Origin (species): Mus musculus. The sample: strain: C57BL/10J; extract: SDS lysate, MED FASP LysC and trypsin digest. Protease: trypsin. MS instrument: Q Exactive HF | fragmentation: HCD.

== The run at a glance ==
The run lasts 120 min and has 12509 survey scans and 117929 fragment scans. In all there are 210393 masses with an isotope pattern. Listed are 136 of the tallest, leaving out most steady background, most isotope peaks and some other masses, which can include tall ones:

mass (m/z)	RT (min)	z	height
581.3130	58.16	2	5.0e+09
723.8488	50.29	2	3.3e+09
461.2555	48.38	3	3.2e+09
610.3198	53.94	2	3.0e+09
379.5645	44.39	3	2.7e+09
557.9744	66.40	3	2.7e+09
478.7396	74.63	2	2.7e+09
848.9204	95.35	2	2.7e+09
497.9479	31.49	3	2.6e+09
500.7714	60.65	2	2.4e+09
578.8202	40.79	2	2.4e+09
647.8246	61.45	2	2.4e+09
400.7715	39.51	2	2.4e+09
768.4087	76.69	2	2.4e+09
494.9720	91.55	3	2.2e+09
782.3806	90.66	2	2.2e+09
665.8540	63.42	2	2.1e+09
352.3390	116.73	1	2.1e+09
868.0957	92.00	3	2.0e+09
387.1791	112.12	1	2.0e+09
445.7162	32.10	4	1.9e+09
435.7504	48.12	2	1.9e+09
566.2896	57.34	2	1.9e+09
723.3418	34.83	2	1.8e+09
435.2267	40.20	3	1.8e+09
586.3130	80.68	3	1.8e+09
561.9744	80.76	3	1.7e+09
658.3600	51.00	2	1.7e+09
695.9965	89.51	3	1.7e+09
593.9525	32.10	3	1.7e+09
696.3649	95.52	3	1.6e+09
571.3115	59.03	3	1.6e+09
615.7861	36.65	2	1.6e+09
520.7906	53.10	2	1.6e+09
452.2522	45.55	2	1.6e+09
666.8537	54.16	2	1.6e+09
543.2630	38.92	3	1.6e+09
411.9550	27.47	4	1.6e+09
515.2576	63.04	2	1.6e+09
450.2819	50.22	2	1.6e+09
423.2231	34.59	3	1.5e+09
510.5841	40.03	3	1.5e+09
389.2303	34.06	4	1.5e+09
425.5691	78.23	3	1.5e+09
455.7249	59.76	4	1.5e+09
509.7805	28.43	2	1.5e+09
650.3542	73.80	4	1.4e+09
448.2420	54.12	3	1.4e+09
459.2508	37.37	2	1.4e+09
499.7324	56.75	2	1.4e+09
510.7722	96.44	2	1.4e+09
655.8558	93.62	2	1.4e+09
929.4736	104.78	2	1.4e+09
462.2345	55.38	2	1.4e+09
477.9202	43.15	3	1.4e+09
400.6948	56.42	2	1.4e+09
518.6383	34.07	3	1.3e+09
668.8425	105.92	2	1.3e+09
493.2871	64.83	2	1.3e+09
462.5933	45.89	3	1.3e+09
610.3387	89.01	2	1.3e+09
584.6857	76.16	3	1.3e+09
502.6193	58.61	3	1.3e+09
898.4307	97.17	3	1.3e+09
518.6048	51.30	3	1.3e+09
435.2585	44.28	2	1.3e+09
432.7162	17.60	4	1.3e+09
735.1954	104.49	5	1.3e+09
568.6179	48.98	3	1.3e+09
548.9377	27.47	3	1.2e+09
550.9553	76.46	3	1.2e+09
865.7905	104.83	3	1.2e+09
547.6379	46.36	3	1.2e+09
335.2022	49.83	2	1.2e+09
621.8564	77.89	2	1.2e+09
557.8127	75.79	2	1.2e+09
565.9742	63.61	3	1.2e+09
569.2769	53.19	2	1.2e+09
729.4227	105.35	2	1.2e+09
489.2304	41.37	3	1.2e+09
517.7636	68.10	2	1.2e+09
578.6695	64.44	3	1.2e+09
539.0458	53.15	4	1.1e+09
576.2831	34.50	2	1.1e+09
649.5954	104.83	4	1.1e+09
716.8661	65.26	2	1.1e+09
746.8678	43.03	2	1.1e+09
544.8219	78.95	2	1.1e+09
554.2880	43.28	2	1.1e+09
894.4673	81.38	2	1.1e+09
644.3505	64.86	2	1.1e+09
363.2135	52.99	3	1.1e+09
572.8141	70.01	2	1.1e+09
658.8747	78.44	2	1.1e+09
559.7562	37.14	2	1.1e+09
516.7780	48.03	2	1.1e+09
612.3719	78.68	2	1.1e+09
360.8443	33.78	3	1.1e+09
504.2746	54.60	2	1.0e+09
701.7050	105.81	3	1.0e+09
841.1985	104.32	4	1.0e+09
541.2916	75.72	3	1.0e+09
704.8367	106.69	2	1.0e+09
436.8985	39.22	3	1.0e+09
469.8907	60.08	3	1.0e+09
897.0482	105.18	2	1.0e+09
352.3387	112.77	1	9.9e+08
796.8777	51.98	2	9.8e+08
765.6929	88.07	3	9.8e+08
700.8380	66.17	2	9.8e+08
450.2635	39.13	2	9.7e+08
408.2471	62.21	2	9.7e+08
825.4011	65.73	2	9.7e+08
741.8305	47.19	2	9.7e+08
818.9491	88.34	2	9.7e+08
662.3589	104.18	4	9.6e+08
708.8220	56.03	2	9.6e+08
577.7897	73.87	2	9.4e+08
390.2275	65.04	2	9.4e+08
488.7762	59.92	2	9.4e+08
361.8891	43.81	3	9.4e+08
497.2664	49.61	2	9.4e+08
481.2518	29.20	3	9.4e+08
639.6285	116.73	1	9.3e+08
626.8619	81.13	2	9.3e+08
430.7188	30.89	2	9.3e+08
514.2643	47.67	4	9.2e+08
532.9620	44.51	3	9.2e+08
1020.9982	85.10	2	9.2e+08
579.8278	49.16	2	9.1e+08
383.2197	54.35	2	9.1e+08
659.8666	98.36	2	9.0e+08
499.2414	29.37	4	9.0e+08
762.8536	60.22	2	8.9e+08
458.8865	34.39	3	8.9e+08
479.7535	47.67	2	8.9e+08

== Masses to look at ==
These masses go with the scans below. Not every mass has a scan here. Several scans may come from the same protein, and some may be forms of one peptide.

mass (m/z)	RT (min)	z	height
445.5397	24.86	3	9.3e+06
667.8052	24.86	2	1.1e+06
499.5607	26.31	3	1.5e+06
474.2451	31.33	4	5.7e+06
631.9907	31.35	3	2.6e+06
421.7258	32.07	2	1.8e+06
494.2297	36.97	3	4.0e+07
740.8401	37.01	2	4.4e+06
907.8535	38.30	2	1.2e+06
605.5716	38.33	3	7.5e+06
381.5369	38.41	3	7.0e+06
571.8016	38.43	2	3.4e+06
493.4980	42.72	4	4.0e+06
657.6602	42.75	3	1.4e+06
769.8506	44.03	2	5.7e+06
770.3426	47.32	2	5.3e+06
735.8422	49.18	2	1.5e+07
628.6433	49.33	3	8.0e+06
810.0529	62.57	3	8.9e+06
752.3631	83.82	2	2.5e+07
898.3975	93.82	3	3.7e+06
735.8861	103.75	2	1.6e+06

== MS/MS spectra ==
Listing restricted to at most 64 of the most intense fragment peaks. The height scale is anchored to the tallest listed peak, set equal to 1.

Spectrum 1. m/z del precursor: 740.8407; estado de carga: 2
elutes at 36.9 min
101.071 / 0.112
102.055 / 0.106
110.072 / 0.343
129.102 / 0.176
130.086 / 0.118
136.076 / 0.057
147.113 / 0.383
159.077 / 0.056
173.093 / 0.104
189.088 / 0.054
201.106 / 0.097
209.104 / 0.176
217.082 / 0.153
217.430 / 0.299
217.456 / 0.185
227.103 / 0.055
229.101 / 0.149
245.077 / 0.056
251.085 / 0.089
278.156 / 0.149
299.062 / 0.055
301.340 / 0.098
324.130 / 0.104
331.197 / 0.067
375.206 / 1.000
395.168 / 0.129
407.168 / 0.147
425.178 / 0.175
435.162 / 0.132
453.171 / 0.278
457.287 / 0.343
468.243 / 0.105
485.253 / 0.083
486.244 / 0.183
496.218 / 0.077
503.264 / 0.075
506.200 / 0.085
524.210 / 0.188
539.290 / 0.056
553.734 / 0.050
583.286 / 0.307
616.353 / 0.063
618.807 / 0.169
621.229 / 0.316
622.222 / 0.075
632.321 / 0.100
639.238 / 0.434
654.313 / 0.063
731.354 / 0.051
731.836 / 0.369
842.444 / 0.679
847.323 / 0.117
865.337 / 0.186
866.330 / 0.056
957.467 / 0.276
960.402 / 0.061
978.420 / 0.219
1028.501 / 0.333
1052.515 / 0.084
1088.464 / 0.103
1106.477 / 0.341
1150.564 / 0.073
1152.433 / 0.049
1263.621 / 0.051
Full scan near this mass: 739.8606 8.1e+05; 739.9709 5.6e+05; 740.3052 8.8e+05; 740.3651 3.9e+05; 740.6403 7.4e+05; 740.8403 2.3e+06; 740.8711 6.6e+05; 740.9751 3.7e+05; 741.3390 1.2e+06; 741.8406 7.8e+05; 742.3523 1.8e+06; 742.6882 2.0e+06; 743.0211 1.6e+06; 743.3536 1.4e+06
Fragment matches: 147.113: y1 +K | 278.156: y2 +M | 375.206: y3 +P | 503.264: y4 +Q | 616.353: y5 +I | 842.444: y7 +PE | 957.467: y8 +D | 1028.501: y9 +A | 583.286: y10^2 +H | 618.807: y11^2 +A | 245.077: b2 +ED | 453.171: b4 +AH | 524.210: b5 +A | 639.238: b6 +D | 865.337: b8 +PE | 978.420: b9 +I | 1106.477: b10 +Q | 553.734: b10^2 | 129.102: y1-H2O | 130.086: y1-NH3 | 485.253: y4-H2O | 486.244: y4-NH3 | 435.162: b4-H2O | 506.200: b5-H2O | 621.229: b6-H2O | 847.323: b8-H2O | 960.402: b9-H2O | 1088.464: b10-H2O | 102.055: a1 | 217.082: a2 | 425.178: a4 | 496.218: a5 | 731.836: precursor-H2O^2 | 201.106: internal PM-CO | 209.104: internal AH | 227.103: internal PE | 229.101: internal PM | 324.130: internal DAH | 395.168: internal DAHA | 468.243: internal PEIQ | 101.071: imm. Q | 110.072: imm. H
Leading candidate: EDAHADPEIQPMK
Match probability: 99%
Source protein: Neuronal cell adhesion molecule (Nrcam, Q810U4)

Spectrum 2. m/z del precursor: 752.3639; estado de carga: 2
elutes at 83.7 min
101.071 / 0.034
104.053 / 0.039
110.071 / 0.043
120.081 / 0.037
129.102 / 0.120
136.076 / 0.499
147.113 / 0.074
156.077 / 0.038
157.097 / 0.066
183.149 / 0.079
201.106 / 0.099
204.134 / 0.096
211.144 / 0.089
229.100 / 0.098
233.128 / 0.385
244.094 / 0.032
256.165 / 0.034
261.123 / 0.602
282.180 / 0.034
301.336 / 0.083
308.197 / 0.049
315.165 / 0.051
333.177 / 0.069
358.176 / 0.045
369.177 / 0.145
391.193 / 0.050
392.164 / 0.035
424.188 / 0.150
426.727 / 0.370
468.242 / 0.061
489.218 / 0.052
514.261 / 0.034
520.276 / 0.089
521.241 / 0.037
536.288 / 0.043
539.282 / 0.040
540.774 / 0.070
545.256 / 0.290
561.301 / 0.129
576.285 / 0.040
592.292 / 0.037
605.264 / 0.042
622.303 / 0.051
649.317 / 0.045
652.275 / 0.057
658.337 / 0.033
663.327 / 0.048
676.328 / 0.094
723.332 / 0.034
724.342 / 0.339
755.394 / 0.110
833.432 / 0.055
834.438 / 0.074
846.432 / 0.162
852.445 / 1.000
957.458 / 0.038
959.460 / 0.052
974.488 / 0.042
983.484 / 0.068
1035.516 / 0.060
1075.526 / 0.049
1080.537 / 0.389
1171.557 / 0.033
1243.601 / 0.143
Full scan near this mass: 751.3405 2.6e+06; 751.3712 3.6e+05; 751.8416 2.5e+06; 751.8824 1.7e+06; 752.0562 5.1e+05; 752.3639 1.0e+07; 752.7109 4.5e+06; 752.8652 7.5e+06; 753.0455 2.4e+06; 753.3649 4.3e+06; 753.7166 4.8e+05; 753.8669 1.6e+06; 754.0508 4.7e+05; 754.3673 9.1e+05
Fragment matches: 147.113: y1 +K | 204.134: y2 +G | 333.177: y3 +E | 545.256: y5 +PD | 658.337: y6 +L | 755.394: y7 +P | 852.445: y8 +P | 426.727: y8^2 | 983.484: y9 +M | 1080.537: y10 +P | 540.774: y10^2 | 1243.601: y11 +Y | 622.303: y11^2 | 261.123: b2 +YP | 424.188: b3 +Y | 521.241: b4 +P | 652.275: b5 +M | 1171.557: b10 | 129.102: y1-H2O | 315.165: y3-H2O | 834.438: y8-H2O | 233.128: a2 | 183.149: internal PL-CO | 201.106: internal PM-CO | 211.144: internal PL | 229.100: internal PM | 308.197: internal PPL | 358.176: internal PYP | 392.164: internal YPM | 489.218: internal PYPM | 520.276: internal PPLPD | 536.288: internal PMPPL | 649.317: internal PPLPDE | 104.053: imm. M | 136.076: imm. Y
Leading candidate: YPYPMPPLPDEGK
Match probability: 99%
Source protein: Disintegrin and metalloproteinase domain-containing protein 22 (Adam22, Q9R1V6)

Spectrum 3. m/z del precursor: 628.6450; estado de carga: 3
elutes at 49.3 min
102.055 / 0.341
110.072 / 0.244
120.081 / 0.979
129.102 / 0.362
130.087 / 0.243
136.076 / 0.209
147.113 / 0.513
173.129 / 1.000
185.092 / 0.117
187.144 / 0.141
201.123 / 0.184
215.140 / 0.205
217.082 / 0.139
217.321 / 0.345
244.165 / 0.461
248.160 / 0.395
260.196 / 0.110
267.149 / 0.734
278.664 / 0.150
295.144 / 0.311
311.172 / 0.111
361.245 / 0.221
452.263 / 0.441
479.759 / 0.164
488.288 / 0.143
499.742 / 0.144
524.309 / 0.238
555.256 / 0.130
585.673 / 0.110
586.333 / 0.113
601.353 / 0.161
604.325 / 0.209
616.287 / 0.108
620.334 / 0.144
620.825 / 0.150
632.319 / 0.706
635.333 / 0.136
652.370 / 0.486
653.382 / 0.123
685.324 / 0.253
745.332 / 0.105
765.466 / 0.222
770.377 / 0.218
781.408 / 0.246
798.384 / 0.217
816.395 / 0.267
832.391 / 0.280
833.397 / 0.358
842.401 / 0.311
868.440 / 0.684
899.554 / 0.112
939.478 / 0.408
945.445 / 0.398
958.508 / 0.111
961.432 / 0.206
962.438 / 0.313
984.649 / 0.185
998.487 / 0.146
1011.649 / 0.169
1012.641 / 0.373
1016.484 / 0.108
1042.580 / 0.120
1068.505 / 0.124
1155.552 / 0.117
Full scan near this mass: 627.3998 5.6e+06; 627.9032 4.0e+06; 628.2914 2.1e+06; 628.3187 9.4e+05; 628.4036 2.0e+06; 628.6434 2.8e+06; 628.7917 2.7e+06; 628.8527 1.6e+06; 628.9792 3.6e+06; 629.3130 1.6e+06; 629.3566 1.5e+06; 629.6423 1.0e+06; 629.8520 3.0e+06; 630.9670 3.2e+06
Fragment matches: 147.113: y1 +K | 248.160: y2 +T | 361.245: y3 +L | 524.309: y4 +Y | 652.370: y5 +Q | 781.408: y6 +E | 868.440: y7 +S | 939.478: y8 +A | 1155.552: y10 +SE | 842.401: y15^2 | 201.123: b2 +SI | 632.319: b6 | 945.445: b9 +PSE | 1016.484: b10 +A | 129.102: y1-H2O | 130.087: y1-NH3 | 833.397: y15-H2O^2 | 499.742: b10-H2O^2 | 173.129: a2 | 604.325: a6 | 185.092: internal PS | 187.144: internal LT-CO | 215.140: internal LT | 217.082: internal SE | 102.055: imm. E | 136.076: imm. Y
Leading candidate: SIGRSMPSEASEQYLTK
Match probability: 99%
Source protein: Neuronal cell adhesion molecule (Nrcam, Q810U4)

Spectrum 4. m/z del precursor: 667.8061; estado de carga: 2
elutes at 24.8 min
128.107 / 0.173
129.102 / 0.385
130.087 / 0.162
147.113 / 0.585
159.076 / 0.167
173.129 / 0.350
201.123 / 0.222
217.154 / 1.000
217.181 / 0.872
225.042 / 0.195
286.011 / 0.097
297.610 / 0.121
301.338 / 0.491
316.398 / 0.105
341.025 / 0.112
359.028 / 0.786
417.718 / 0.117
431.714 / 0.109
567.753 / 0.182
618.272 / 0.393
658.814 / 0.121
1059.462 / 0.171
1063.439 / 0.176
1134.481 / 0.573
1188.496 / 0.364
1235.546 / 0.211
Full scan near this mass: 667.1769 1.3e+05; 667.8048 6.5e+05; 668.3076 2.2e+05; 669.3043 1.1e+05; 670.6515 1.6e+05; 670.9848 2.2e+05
Fragment matches: 147.113: y1 +K | 1063.439: y8 | 1134.481: y9 +A | 567.753: y9^2 | 1235.546: y10 +T | 618.272: y10^2 | 201.123: b2 +VT | 1059.462: b9 | 1188.496: b10 +E | 129.102: y1-H2O | 130.087: y1-NH3 | 173.129: a2 | 159.076: internal AS
Leading candidate: VTASDRYCYEK
Match probability: 99%
Source protein: Disintegrin and metalloproteinase domain-containing protein 22 (Adam22, Q9R1V6)

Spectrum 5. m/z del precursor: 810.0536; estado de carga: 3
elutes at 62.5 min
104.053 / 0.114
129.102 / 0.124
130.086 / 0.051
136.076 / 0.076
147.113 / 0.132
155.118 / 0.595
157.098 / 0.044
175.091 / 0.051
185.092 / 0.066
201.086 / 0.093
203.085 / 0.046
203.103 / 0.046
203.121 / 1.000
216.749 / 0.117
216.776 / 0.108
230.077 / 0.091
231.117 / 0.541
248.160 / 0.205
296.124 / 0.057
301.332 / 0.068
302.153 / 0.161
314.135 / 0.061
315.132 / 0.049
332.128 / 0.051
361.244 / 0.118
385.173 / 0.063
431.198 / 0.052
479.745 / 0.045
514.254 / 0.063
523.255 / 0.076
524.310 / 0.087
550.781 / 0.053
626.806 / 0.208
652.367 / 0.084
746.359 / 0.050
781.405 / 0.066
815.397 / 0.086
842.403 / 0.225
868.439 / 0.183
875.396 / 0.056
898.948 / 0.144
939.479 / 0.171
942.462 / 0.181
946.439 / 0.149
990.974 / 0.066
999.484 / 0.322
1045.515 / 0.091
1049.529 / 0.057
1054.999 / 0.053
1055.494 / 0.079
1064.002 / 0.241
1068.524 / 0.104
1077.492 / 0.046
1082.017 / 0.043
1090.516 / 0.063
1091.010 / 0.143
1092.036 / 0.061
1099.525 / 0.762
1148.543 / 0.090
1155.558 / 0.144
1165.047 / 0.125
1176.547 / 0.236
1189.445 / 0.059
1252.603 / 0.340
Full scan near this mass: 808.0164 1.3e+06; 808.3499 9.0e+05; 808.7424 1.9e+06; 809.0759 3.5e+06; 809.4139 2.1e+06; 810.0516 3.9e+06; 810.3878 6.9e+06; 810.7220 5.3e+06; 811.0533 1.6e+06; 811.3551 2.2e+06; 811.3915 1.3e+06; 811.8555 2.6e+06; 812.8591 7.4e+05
Compared with scan 3, this peptide measures about 544.23 Da heavier. Shared peaks include scan 3's y3, y4, y5, y6, y7, y8, y10 and y15^2. Shifted by that mass: that scan's b6 to 1176.547 (b11 here).
Fragment matches: 147.113: y1 +K | 248.160: y2 +T | 361.244: y3 +L | 524.310: y4 +Y | 652.367: y5 +Q | 781.405: y6 +E | 868.439: y7 +S | 939.479: y8 +A | 1068.524: y9 +E | 1155.558: y10 +S | 1252.603: y11 +P | 626.806: y11^2 | 842.403: y15^2 | 898.948: y16^2 +I | 942.462: y17^2 +S | 999.484: y18^2 +N | 1064.002: y19^2 +E | 1099.525: y20^2 +A | 1165.047: y21^2 +M | 231.117: b2 +VM | 302.153: b3 +A | 431.198: b4 +E | 479.745: b9^2 | 1045.515: b10 +S | 523.255: b10^2 | 1176.547: b11 +M | 1091.010: b20^2 | 129.102: y1-H2O | 130.086: y1-NH3 | 990.974: y18-NH3^2 | 1054.999: y19-H2O^2 | 1055.494: y19-NH3^2 | 1090.516: y20-H2O^2 | 514.254: b10-H2O^2 | 203.121: a2 | 157.098: internal PS-CO | 175.091: internal MA-CO | 185.092: internal PS | 201.086: internal AE | 203.085: internal MA | 296.124: internal PSE-H2O | 314.135: internal PSE | 315.132: internal AEN | 332.128: internal MAE | 385.173: internal PSEA | 104.053: imm. M | 136.076: imm. Y
Leading candidate: VMAENSIGRSMPSEASEQYLTK
Match probability: 99%
Source protein: Neuronal cell adhesion molecule (Nrcam, Q810U4)

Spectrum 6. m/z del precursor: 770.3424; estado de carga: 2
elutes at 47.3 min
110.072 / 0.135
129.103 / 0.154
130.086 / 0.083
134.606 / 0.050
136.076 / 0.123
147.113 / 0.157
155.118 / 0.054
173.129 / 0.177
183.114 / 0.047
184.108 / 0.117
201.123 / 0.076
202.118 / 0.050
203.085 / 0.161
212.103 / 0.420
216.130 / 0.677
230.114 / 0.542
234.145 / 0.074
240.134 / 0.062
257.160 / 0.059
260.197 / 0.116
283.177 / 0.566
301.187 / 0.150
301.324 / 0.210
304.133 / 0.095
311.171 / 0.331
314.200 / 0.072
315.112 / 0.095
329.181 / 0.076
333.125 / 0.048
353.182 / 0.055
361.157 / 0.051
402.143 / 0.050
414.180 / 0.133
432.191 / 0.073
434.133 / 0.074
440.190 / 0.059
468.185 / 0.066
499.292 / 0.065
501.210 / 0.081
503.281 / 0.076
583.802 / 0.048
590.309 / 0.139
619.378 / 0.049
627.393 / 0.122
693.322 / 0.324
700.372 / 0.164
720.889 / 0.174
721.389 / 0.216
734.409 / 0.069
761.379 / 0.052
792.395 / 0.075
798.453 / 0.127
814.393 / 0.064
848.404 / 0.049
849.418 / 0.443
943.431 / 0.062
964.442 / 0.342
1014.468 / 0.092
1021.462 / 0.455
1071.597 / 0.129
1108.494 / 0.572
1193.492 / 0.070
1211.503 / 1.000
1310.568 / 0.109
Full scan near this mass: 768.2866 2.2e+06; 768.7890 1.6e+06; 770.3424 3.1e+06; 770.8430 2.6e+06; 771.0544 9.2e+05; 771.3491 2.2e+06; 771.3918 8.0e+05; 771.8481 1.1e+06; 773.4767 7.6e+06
Fragment matches: 147.113: y1 +K | 260.197: y2 +L | 503.281: y4 +NE | 590.309: y5 +S | 693.322: y6 +C | 792.395: y7 +V | 849.418: y8 +G | 964.442: y9 +N(+0.98) | 1021.462: y10 +G | 1108.494: y11 +S | 1211.503: y12 +C | 1310.568: y13 +V | 230.114: b3 +AGT | 329.181: b4 +V | 432.191: b5 +C | 129.103: y1-H2O | 130.086: y1-NH3 | 1193.492: y12-H2O | 212.103: b3-H2O | 311.171: b4-H2O | 414.180: b5-H2O | 501.210: b6-H2O | 202.118: a3 | 301.187: a4 | 173.129: internal TV-CO | 183.114: internal TV-H2O | 201.123: internal TV | 203.085: internal VC | 304.133: internal TVC | 434.133: internal CSNE
Leading candidate: AGTVCSGN(+0.98)GVCSNELK
Match probability: 99%
Source protein: Disintegrin and metalloproteinase domain-containing protein 22 (Adam22, Q9R1V6)

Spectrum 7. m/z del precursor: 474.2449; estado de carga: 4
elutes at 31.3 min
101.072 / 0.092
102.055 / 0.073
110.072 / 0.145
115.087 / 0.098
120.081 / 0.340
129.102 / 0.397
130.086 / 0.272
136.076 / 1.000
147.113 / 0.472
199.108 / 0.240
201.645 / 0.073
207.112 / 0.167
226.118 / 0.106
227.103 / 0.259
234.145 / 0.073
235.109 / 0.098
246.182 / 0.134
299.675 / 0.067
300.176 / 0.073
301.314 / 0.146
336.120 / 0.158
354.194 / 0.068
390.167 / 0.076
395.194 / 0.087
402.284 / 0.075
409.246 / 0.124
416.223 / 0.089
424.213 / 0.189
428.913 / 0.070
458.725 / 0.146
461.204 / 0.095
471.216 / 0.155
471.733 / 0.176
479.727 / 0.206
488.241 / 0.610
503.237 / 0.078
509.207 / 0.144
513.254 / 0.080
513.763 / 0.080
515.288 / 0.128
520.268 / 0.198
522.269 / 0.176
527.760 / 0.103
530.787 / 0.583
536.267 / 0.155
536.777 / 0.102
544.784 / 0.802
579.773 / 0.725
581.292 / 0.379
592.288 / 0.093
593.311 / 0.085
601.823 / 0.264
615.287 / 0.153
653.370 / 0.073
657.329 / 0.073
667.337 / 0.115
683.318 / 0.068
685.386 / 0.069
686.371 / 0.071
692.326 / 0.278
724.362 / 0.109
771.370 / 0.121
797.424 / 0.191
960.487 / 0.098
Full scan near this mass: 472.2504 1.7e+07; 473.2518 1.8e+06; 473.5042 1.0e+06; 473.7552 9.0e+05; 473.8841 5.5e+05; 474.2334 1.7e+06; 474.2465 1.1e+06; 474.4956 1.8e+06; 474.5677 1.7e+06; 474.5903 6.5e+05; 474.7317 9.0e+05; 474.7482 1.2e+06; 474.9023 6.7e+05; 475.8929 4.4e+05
Fragment matches: 147.113: y1 +K | 246.182: y2 +V | 409.246: y3 +Y | 581.292: y5 +GD | 424.213: b6^2 | 488.241: b7^2 +Q | 544.784: b8^2 +L | 593.311: b9^2 +P | 129.102: y1-H2O | 130.086: y1-NH3 | 692.326: y6-NH3 | 395.194: y7-NH3^2 | 479.727: b7-NH3^2 | 536.267: b8-NH3^2 | 336.120: internal GDY | 101.072: imm. Q | 102.055: imm. E | 136.076: imm. Y
Leading candidate: NYREQRQLPQGDYVK
Match probability: 99%
Source protein: Disintegrin and metalloproteinase domain-containing protein 22 (Adam22, Q9R1V6)

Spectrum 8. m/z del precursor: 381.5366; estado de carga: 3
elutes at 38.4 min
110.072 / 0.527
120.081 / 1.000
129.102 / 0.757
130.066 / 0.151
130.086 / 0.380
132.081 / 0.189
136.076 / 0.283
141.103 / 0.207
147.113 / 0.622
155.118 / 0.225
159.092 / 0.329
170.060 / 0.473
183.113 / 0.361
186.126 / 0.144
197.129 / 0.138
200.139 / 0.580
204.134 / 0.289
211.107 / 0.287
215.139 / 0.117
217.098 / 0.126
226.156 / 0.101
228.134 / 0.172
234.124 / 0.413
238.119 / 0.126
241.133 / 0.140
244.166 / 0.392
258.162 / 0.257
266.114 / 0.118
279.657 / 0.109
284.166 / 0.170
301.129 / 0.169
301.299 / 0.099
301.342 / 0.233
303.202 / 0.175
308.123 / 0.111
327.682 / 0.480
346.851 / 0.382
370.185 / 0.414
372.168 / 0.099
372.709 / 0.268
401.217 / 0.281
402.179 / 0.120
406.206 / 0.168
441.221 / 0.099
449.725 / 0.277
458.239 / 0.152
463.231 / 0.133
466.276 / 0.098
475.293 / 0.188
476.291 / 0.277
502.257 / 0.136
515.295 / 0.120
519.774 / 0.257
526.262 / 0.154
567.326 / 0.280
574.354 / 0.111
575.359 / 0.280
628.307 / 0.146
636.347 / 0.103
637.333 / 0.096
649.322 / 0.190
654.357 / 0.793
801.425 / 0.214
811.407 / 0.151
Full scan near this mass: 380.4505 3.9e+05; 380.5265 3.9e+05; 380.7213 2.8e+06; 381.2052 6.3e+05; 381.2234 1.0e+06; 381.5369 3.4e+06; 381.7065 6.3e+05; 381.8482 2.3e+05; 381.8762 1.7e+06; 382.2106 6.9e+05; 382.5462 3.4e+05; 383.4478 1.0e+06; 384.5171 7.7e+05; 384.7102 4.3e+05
Fragment matches: 147.113: y1 +K | 466.276: y3 +RY | 567.326: y4 +T | 284.166: y4^2 | 654.357: y5 +S | 327.682: y5^2 | 801.425: y6 +F | 401.217: y6^2 | 458.239: y7^2 +N | 228.134: b2 +NL | 129.102: y1-H2O | 130.086: y1-NH3 | 636.347: y5-H2O | 637.333: y5-NH3 | 449.725: y7-NH3^2 | 211.107: b2-NH3 | 200.139: a2 | 120.081: imm. F | 136.076: imm. Y
Leading candidate: NLNFSTRYK
Match probability: 99%
Source protein: Neuronal cell adhesion molecule (Nrcam, Q810U4)

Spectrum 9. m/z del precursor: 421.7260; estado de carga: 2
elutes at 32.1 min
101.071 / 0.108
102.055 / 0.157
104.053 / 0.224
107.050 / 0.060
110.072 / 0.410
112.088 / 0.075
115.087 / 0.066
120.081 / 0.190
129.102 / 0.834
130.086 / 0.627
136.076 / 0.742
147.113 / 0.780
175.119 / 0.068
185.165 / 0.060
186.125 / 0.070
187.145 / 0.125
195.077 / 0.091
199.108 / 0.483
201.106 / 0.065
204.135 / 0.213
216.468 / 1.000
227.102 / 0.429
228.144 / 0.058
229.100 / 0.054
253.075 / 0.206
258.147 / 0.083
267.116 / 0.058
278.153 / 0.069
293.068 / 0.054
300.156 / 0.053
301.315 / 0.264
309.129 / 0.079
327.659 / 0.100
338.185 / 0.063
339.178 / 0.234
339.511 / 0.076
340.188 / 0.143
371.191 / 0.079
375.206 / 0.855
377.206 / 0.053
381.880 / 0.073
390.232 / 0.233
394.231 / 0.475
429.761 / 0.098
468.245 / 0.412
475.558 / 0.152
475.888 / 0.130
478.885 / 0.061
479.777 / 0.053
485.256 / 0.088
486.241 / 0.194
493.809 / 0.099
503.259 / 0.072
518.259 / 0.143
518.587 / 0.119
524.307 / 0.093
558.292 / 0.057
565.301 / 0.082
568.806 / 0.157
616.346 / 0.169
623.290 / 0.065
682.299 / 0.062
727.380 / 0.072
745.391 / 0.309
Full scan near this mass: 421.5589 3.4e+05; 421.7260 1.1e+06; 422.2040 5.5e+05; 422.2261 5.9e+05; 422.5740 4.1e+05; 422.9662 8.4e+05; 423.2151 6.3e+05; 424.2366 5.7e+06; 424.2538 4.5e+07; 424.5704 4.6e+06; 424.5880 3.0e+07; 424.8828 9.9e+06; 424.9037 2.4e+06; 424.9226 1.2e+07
Compared with scan 1, the neutral mass is about 638.23 Da lighter. The peaks in common include scan 1's y1, y2, y3, y4 and y5. Moved by the same mass: that scan's b8 to 227.102 (b2 here), b9 to 340.188 (b3 here), b10 to 468.245 (b4 here).
Fragment matches: 147.113: y1 +K | 278.153: y2 +M | 375.206: y3 +P | 503.259: y4 +Q | 616.346: y5 +I | 745.391: y6 +E | 227.102: b2 +PE | 340.188: b3 +I | 468.245: b4 +Q | 565.301: b5 +P | 129.102: y1-H2O | 130.086: y1-NH3 | 485.256: y4-H2O | 486.241: y4-NH3 | 727.380: y6-H2O | 199.108: a2 | 371.191: internal EIQ | 101.071: imm. Q | 102.055: imm. E | 104.053: imm. M
Leading candidate: PEIQPMK
Match probability: 99%
Source protein: Neuronal cell adhesion molecule (Nrcam, Q810U4)

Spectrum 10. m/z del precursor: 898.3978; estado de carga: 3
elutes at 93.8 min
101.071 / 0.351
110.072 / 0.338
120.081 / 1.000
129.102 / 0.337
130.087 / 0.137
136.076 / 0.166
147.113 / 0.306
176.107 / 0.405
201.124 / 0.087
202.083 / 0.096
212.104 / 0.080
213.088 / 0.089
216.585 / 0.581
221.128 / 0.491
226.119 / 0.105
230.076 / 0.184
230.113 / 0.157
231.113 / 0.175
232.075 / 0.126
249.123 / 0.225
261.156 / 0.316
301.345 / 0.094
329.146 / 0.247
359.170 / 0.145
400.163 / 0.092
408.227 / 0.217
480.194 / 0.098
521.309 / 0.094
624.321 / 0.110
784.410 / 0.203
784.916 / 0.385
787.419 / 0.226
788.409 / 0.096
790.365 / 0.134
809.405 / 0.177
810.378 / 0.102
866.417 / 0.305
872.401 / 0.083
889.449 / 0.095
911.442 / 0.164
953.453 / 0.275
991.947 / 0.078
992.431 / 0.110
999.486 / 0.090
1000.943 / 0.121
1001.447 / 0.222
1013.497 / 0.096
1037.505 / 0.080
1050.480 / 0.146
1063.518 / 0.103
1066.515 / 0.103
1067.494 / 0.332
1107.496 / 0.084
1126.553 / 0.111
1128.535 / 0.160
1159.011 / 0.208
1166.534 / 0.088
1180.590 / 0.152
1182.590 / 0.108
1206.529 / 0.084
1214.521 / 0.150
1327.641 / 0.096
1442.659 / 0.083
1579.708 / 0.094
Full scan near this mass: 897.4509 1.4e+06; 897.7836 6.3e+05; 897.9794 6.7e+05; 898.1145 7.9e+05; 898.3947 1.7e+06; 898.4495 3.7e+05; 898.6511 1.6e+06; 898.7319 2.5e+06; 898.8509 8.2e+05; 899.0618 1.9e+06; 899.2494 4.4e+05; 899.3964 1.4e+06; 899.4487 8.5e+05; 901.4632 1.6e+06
Fragment matches: 147.113: y1 +K | 261.156: y2 +N | 408.227: y3 +F | 521.309: y4 +L | 624.321: y5 +C | 809.405: y8 +GGA | 866.417: y9 +G | 953.453: y10 +S | 1067.494: y11 +N | 1180.590: y12 +L | 1327.641: y13 +F | 1442.659: y14 +D | 1579.708: y15 +H | 790.365: y15^2 | 1000.943: y18^2 +EEY | 1050.480: y19^2 +V | 1107.496: y20^2 +N | 1159.011: y21^2 +C | 249.123: b2 +FT | 480.194: b4 +QC | 129.102: y1-H2O | 130.087: y1-NH3 | 991.947: y18-H2O^2 | 992.431: y18-NH3^2 | 1214.521: y22-NH3^2 | 231.113: b2-H2O | 359.170: b3-H2O | 221.128: a2 | 202.083: internal NS | 212.104: internal TQ-H2O | 230.113: internal TQ | 232.075: internal QC | 400.163: internal HDF | 101.071: imm. Q | 110.072: imm. H | 120.081: imm. F | 136.076: imm. Y | 1001.447: y18^2 M+1
Leading candidate: FTQCNVEEYHDFLNSGGGACLFNK
Match probability: 99%
Source protein: Disintegrin and metalloproteinase domain-containing protein 22 (Adam22, Q9R1V6)

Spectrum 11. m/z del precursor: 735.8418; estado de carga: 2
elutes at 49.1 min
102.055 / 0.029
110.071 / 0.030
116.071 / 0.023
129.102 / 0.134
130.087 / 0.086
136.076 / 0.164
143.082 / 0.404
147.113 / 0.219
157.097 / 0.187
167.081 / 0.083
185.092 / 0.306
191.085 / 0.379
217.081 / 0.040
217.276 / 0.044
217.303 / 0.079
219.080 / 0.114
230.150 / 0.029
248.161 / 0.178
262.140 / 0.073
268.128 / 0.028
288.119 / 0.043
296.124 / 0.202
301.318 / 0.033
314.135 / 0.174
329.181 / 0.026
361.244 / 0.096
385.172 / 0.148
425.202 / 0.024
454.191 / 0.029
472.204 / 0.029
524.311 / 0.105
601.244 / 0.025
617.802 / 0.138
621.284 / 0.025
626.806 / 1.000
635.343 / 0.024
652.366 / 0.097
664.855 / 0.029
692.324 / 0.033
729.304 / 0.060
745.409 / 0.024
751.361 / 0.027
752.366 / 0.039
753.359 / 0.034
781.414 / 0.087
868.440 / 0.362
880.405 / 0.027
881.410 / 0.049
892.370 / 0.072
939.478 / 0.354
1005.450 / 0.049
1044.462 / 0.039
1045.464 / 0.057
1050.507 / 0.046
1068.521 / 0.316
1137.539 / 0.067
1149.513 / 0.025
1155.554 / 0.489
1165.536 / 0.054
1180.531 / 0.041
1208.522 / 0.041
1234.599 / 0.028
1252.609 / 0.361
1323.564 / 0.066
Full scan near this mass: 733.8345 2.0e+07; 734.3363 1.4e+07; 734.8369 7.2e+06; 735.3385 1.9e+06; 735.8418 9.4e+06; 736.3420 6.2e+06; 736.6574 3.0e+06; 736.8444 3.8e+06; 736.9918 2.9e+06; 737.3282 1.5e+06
Compared with scan 3, the neutral mass is about 413.24 Da lighter. Recurring here: that scan's y2, y3, y4, y5, y6, y7, y8 and y10. Shifted by that mass: that scan's b6 to 219.080 (b2 here).
Fragment matches: 147.113: y1 +K | 248.161: y2 +T | 361.244: y3 +L | 524.311: y4 +Y | 652.366: y5 +Q | 781.414: y6 +E | 868.440: y7 +S | 939.478: y8 +A | 1068.521: y9 +E | 1155.554: y10 +S | 1252.609: y11 +P | 626.806: y11^2 | 692.324: y12^2 +M | 219.080: b2 +SM | 129.102: y1-H2O | 130.087: y1-NH3 | 230.150: y2-H2O | 635.343: y5-NH3 | 1050.507: y9-H2O | 1137.539: y10-H2O | 1234.599: y11-H2O | 617.802: y11-H2O^2 | 191.085: a2 | 157.097: internal PS-CO | 167.081: internal PS-H2O | 185.092: internal PS | 217.081: internal SE | 288.119: internal SEA | 296.124: internal PSE-H2O | 314.135: internal PSE | 385.172: internal PSEA | 472.204: internal PSEAS | 601.244: internal PSEASE | 102.055: imm. E | 136.076: imm. Y
Leading candidate: SMPSEASEQYLTK
Match probability: 99%
Source protein: Neuronal cell adhesion molecule (Nrcam, Q810U4)

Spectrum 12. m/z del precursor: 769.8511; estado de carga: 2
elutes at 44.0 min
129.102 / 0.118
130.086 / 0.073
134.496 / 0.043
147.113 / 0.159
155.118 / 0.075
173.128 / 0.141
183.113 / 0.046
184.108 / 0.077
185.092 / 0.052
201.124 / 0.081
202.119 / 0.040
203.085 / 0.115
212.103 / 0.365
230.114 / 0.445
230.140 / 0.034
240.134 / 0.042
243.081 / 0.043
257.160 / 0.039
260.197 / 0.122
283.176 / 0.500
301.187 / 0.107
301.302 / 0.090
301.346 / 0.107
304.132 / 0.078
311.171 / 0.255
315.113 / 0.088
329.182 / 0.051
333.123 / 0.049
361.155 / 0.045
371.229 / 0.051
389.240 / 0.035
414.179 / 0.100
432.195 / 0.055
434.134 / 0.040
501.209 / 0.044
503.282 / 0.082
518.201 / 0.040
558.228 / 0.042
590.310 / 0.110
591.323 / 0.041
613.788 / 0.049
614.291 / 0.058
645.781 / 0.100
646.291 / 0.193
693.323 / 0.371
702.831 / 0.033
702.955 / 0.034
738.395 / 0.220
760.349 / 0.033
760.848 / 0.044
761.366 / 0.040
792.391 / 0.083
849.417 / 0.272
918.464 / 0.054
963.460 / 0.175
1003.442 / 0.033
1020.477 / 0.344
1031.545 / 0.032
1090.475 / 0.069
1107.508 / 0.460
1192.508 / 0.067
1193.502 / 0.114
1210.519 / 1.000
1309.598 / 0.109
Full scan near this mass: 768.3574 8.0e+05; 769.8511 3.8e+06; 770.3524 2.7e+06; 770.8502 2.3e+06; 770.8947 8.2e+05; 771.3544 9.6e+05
Relative to scan 6, the neutral mass is about 0.98 Da lighter. Recurring here: that scan's b5, y1, y2, y4, y5, y6, y7 and y8. Shifted by that mass: that scan's y9 to 963.460, y10 to 1020.477, y11 to 1107.508, y12 to 1210.519, y13 to 1309.598.
Fragment matches: 147.113: y1 +K | 260.197: y2 +L | 389.240: y3 +E | 503.282: y4 +N | 590.310: y5 +S | 693.323: y6 +C | 792.391: y7 +V | 849.417: y8 +G | 963.460: y9 +N | 1020.477: y10 +G | 1107.508: y11 +S | 1210.519: y12 +C | 1309.598: y13 +V | 230.114: b3 +AGT | 329.182: b4 +V | 432.195: b5 +C | 129.102: y1-H2O | 130.086: y1-NH3 | 371.229: y3-H2O | 1003.442: y10-NH3 | 1090.475: y11-NH3 | 1192.508: y12-H2O | 1193.502: y12-NH3 | 646.291: y13-H2O^2 | 212.103: b3-H2O | 311.171: b4-H2O | 414.179: b5-H2O | 501.209: b6-H2O | 202.119: a3 | 301.187: a4 | 760.848: precursor-H2O^2 | 173.128: internal TV-CO | 183.113: internal TV-H2O | 201.124: internal TV | 203.085: internal VC | 304.132: internal TVC | 361.155: internal GTVC | 434.134: internal CSNE
Leading candidate: AGTVCSGNGVCSNELK
Match probability: 99%
Source protein: Disintegrin and metalloproteinase domain-containing protein 22 (Adam22, Q9R1V6)

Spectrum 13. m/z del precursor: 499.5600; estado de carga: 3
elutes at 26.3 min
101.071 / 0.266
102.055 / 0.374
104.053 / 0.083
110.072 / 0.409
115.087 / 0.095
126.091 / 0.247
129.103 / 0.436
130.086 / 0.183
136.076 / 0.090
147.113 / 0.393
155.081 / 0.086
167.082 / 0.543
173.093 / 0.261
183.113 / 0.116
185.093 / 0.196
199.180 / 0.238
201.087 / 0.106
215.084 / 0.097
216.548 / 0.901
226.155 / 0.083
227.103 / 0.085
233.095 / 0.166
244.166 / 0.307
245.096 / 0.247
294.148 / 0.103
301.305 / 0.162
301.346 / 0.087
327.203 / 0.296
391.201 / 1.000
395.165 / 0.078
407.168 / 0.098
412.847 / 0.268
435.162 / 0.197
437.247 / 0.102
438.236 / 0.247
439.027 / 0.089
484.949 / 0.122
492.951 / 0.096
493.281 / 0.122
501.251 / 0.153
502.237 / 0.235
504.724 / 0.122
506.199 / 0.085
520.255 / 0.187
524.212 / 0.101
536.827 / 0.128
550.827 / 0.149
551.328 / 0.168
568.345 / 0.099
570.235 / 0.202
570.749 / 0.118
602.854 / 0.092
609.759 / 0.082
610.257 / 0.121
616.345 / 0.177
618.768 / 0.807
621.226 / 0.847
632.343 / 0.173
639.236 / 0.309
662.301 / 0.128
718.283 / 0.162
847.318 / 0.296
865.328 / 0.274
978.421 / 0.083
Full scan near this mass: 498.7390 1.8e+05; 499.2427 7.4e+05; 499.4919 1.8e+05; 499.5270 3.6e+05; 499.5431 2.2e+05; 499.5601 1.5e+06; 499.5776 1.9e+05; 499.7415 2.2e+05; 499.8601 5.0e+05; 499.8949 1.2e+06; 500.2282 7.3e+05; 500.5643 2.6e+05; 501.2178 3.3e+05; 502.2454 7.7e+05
Compared with scan 1, this peptide measures about 15.99 Da heavier. Recurring here: scan 1's b5, b6, b8, b9 and y1. Shifted by that mass: scan 1's y2 to 294.148, y3 to 391.201, y5 to 632.343.
Fragment matches: 147.113: y1 +K | 294.148: y2 +M(+15.99) | 391.201: y3 +P | 632.343: y5 +IQ | 524.212: b5 | 639.236: b6 +D | 865.328: b8 +PE | 978.421: b9 +I | 129.103: y1-H2O | 130.086: y1-NH3 | 327.203: y3-CH4SO | 501.251: y4-H2O | 502.237: y4-NH3 | 568.345: y5-CH4SO | 435.162: b4-H2O | 506.199: b5-H2O | 621.226: b6-H2O | 718.283: b7-H2O | 847.318: b8-H2O | 102.055: a1 | 395.165: internal DAHA | 101.071: imm. Q | 104.053: imm. M | 110.072: imm. H
Leading candidate: EDAHADPEIQPM(+15.99)K
Match probability: 99%
Source protein: Neuronal cell adhesion molecule (Nrcam, Q810U4)

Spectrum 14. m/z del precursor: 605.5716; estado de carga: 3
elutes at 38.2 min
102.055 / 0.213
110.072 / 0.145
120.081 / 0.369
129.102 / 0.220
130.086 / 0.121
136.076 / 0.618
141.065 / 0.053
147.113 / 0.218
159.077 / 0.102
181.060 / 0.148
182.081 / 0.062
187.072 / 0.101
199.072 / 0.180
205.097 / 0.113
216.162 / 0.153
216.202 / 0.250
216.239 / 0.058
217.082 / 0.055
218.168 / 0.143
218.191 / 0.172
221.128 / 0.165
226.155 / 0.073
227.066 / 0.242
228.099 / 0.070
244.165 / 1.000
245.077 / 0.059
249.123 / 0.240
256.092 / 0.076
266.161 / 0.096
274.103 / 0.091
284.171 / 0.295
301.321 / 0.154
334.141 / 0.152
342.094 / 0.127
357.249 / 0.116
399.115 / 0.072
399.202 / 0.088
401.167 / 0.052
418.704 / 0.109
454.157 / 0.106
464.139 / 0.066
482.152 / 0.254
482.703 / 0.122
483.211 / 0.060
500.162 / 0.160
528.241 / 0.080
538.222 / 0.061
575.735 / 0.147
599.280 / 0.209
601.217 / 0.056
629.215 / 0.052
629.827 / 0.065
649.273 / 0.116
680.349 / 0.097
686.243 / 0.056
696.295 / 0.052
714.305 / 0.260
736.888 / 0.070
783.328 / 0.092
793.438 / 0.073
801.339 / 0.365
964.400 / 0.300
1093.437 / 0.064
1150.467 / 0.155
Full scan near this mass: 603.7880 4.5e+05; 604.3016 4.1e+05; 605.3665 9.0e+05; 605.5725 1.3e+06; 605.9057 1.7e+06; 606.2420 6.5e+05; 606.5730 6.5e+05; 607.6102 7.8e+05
Fragment matches: 147.113: y1 +K | 284.171: y2 +H | 399.202: y3 +D | 528.241: y4 +E | 599.280: y5 +A | 714.305: y6 +D | 801.339: y7 +S | 401.167: y7^2 | 964.400: y8 +Y | 482.703: y8^2 | 1093.437: y9 +E | 1150.467: y10 +G | 575.735: y10^2 | 649.273: y11^2 +F | 245.077: b2 +ED | 129.102: y1-H2O | 130.086: y1-NH3 | 266.161: y2-H2O | 696.295: y6-H2O | 783.328: y7-H2O | 538.222: y9-H2O^2 | 227.066: b2-H2O | 342.094: b3-H2O | 399.115: b4-H2O | 500.162: b5-H2O | 102.055: a1 | 217.082: a2 | 141.065: internal GT-H2O | 159.077: internal GT | 187.072: internal GE | 205.097: internal FG | 221.128: internal TF-CO | 249.123: internal TF | 256.092: internal DGT-H2O | 274.103: internal DGT | 334.141: internal FGE | 110.072: imm. H | 120.081: imm. F | 136.076: imm. Y
Leading candidate: EDDGTFGEYSDAEDHK
Match probability: 99%
Source protein: Neuronal cell adhesion molecule (Nrcam, Q810U4)

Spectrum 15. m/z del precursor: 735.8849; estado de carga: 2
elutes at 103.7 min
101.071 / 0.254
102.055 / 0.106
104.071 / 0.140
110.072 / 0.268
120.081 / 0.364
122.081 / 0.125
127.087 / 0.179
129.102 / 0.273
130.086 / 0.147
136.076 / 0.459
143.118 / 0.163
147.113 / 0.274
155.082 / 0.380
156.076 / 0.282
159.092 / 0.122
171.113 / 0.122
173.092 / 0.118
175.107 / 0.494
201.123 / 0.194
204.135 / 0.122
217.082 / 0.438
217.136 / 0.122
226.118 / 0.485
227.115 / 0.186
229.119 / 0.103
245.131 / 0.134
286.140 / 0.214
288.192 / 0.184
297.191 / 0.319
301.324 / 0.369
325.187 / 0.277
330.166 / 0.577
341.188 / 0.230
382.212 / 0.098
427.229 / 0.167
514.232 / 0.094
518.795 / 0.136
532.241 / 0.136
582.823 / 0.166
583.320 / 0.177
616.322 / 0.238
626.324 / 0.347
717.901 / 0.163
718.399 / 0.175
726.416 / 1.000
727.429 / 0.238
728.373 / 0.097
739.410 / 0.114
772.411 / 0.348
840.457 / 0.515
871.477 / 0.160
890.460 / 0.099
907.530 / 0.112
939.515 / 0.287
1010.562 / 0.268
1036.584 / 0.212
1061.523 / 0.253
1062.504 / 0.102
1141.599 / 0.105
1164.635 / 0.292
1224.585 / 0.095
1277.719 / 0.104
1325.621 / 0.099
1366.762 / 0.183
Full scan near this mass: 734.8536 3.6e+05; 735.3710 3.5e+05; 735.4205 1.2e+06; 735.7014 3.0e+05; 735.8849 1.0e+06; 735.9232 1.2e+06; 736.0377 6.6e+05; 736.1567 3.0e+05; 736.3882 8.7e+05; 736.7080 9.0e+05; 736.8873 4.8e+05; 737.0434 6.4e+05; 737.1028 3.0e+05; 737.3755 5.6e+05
Fragment matches: 156.076: y1 +H | 227.115: y2 +A | 427.229: y4 +SL | 626.324: y6 +AQ | 739.410: y7 +L | 840.457: y8 +T | 939.515: y9 +V | 1010.562: y10 +A | 1141.599: y11 +M | 217.082: b2 +TD | 330.166: b3 +L | 532.241: b5 +MA | 514.232: b5-H2O | 101.071: imm. Q | 110.072: imm. H
Leading candidate: TDLMAVTLAQSLAH
Match probability: 99%
Source protein: Disintegrin and metalloproteinase domain-containing protein 22 (Adam22, Q9R1V6)

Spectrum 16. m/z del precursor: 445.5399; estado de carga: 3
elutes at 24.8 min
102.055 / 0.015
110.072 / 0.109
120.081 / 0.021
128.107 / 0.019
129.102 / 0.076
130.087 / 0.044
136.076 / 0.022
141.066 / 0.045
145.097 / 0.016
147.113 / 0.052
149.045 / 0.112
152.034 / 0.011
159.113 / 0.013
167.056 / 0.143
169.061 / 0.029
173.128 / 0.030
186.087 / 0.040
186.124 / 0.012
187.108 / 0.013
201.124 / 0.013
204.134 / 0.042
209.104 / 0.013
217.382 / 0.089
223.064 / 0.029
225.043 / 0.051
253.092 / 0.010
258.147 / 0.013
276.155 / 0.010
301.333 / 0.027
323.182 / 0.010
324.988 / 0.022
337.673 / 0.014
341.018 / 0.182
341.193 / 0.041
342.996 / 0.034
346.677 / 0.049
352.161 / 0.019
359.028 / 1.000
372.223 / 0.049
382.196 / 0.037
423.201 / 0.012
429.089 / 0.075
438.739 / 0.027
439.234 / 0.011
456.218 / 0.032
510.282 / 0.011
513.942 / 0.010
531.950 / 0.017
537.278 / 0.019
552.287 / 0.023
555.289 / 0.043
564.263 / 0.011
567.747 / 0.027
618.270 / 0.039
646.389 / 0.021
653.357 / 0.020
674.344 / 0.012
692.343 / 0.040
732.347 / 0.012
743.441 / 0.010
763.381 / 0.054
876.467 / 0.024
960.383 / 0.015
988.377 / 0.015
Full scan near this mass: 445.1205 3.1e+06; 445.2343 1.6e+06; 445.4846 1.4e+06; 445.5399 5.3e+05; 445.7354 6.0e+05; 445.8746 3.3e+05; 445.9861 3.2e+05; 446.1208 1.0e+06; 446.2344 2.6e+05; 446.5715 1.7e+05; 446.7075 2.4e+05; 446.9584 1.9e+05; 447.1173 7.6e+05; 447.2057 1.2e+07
Same neutral mass as scan 4, in a different charge state and at about the same time. Shared peaks include scan 4's b2, y1, y9^2 and y10^2.
Fragment matches: 147.113: y1 +K | 276.155: y2 +E | 567.747: y9^2 | 618.270: y10^2 +T | 201.124: b2 +VT | 129.102: y1-H2O | 130.087: y1-NH3 | 258.147: y2-H2O | 173.128: a2 | 102.055: imm. E | 136.076: imm. Y
Leading candidate: VTASDRYCYEK
Match probability: 90%
Source protein: Disintegrin and metalloproteinase domain-containing protein 22 (Adam22, Q9R1V6)
Likely also present: ANIRNM(+15.99)SVIAHVDHGK (4+, m/z 445.23): 186.087: b2 | 204.134: y2 | 341.193: y3 | 456.218: y4 | 555.289: y5 | 692.343: y6 | 763.381: y7 | 876.467: y8

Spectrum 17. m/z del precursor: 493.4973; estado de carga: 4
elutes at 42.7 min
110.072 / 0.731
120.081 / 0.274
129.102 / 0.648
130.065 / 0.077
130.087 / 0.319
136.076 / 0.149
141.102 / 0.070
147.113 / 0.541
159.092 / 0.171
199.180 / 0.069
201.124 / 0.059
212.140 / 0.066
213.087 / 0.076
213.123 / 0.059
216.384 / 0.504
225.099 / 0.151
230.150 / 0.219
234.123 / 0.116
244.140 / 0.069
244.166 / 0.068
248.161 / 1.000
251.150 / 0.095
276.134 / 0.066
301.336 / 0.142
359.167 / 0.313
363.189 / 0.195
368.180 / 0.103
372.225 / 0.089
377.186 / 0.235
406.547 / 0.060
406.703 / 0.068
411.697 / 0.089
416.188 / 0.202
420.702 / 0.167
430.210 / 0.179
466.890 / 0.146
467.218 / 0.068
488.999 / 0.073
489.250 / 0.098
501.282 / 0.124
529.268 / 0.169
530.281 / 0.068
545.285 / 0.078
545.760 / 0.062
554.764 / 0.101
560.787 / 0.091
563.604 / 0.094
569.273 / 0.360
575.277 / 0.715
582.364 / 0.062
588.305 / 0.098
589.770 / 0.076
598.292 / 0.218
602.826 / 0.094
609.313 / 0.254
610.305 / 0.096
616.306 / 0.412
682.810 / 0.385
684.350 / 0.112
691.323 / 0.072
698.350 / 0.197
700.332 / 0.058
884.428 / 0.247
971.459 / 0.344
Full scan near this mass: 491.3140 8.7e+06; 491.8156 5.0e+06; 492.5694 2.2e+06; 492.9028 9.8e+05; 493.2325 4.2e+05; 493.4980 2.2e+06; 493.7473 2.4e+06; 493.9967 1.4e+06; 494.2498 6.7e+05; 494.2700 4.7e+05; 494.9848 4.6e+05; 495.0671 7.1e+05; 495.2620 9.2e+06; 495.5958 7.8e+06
Fragment matches: 147.113: y1 +K | 248.161: y2 +T | 363.189: y3 +D | 244.140: b2 +RS | 359.167: b3 +N(+0.98) | 416.188: b4 +G | 529.268: b5 +L | 616.306: b6 +S | 377.186: b7^2 +H | 420.702: b8^2 +S | 466.890: b12^3 | 575.277: b15^3 +IPD | 129.102: y1-H2O | 130.087: y1-NH3 | 230.150: y2-H2O | 598.292: b6-H2O | 368.180: b7-H2O^2 | 411.697: b8-H2O^2 | 691.323: b12-NH3^2 | 501.282: a5 | 488.999: precursor-H2O^4 | 201.124: internal LS | 213.087: internal PD | 225.099: internal SH | 110.072: imm. H | 159.092: imm. W | 489.250: precursor-H2O^4 M+1
Leading candidate: RSN(+0.98)GLSHSWSERIPDTK
Match probability: 98%
Source protein: Disintegrin and metalloproteinase domain-containing protein 22 (Adam22, Q9R1V6)

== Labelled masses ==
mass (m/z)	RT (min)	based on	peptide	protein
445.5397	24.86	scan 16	VTASDRYCYEK	Adam22
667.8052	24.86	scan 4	VTASDRYCYEK	Adam22
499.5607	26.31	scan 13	EDAHADPEIQPM(+15.99)K	Nrcam
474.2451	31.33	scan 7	NYREQRQLPQGDYVK	Adam22
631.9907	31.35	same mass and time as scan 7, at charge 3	NYREQRQLPQGDYVK	Adam22
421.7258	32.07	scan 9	PEIQPMK	Nrcam
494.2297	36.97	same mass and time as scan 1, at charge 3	EDAHADPEIQPMK	Nrcam
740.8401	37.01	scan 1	EDAHADPEIQPMK	Nrcam
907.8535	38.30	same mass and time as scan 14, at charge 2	EDDGTFGEYSDAEDHK	Nrcam
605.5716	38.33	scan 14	EDDGTFGEYSDAEDHK	Nrcam
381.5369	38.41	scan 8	NLNFSTRYK	Nrcam
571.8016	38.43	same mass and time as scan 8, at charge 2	NLNFSTRYK	Nrcam
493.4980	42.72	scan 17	RSN(+0.98)GLSHSWSERIPDTK	Adam22
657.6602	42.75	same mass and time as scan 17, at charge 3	RSN(+0.98)GLSHSWSERIPDTK	Adam22
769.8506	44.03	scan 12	AGTVCSGNGVCSNELK	Adam22
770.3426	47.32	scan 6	AGTVCSGN(+0.98)GVCSNELK	Adam22
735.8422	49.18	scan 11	SMPSEASEQYLTK	Nrcam
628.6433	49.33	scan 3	SIGRSMPSEASEQYLTK	Nrcam
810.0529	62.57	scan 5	VMAENSIGRSMPSEASEQYLTK	Nrcam
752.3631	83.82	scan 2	YPYPMPPLPDEGK	Adam22
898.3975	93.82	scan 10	FTQCNVEEYHDFLNSGGGACLFNK	Adam22
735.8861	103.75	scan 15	TDLMAVTLAQSLAH	Adam22

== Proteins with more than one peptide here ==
- Scans 1, 3, 5, 8, 9, 11, 13 and 14: 7 peptides of Neuronal cell adhesion molecule (Nrcam, Q810U4). These scans cover residues 715-736, 1011-1019 and 1156-1184 of its 1256 residues.
- Scans 2, 4, 6, 7, 10, 12, 15, 16 and 17: 7 peptides of Disintegrin and metalloproteinase domain-containing protein 22 (Adam22, Q9R1V6). These scans cover residues 361-374, 412-435, 560-570, 682-697, 760-774, 801-817 and 878-890 of its 904 residues.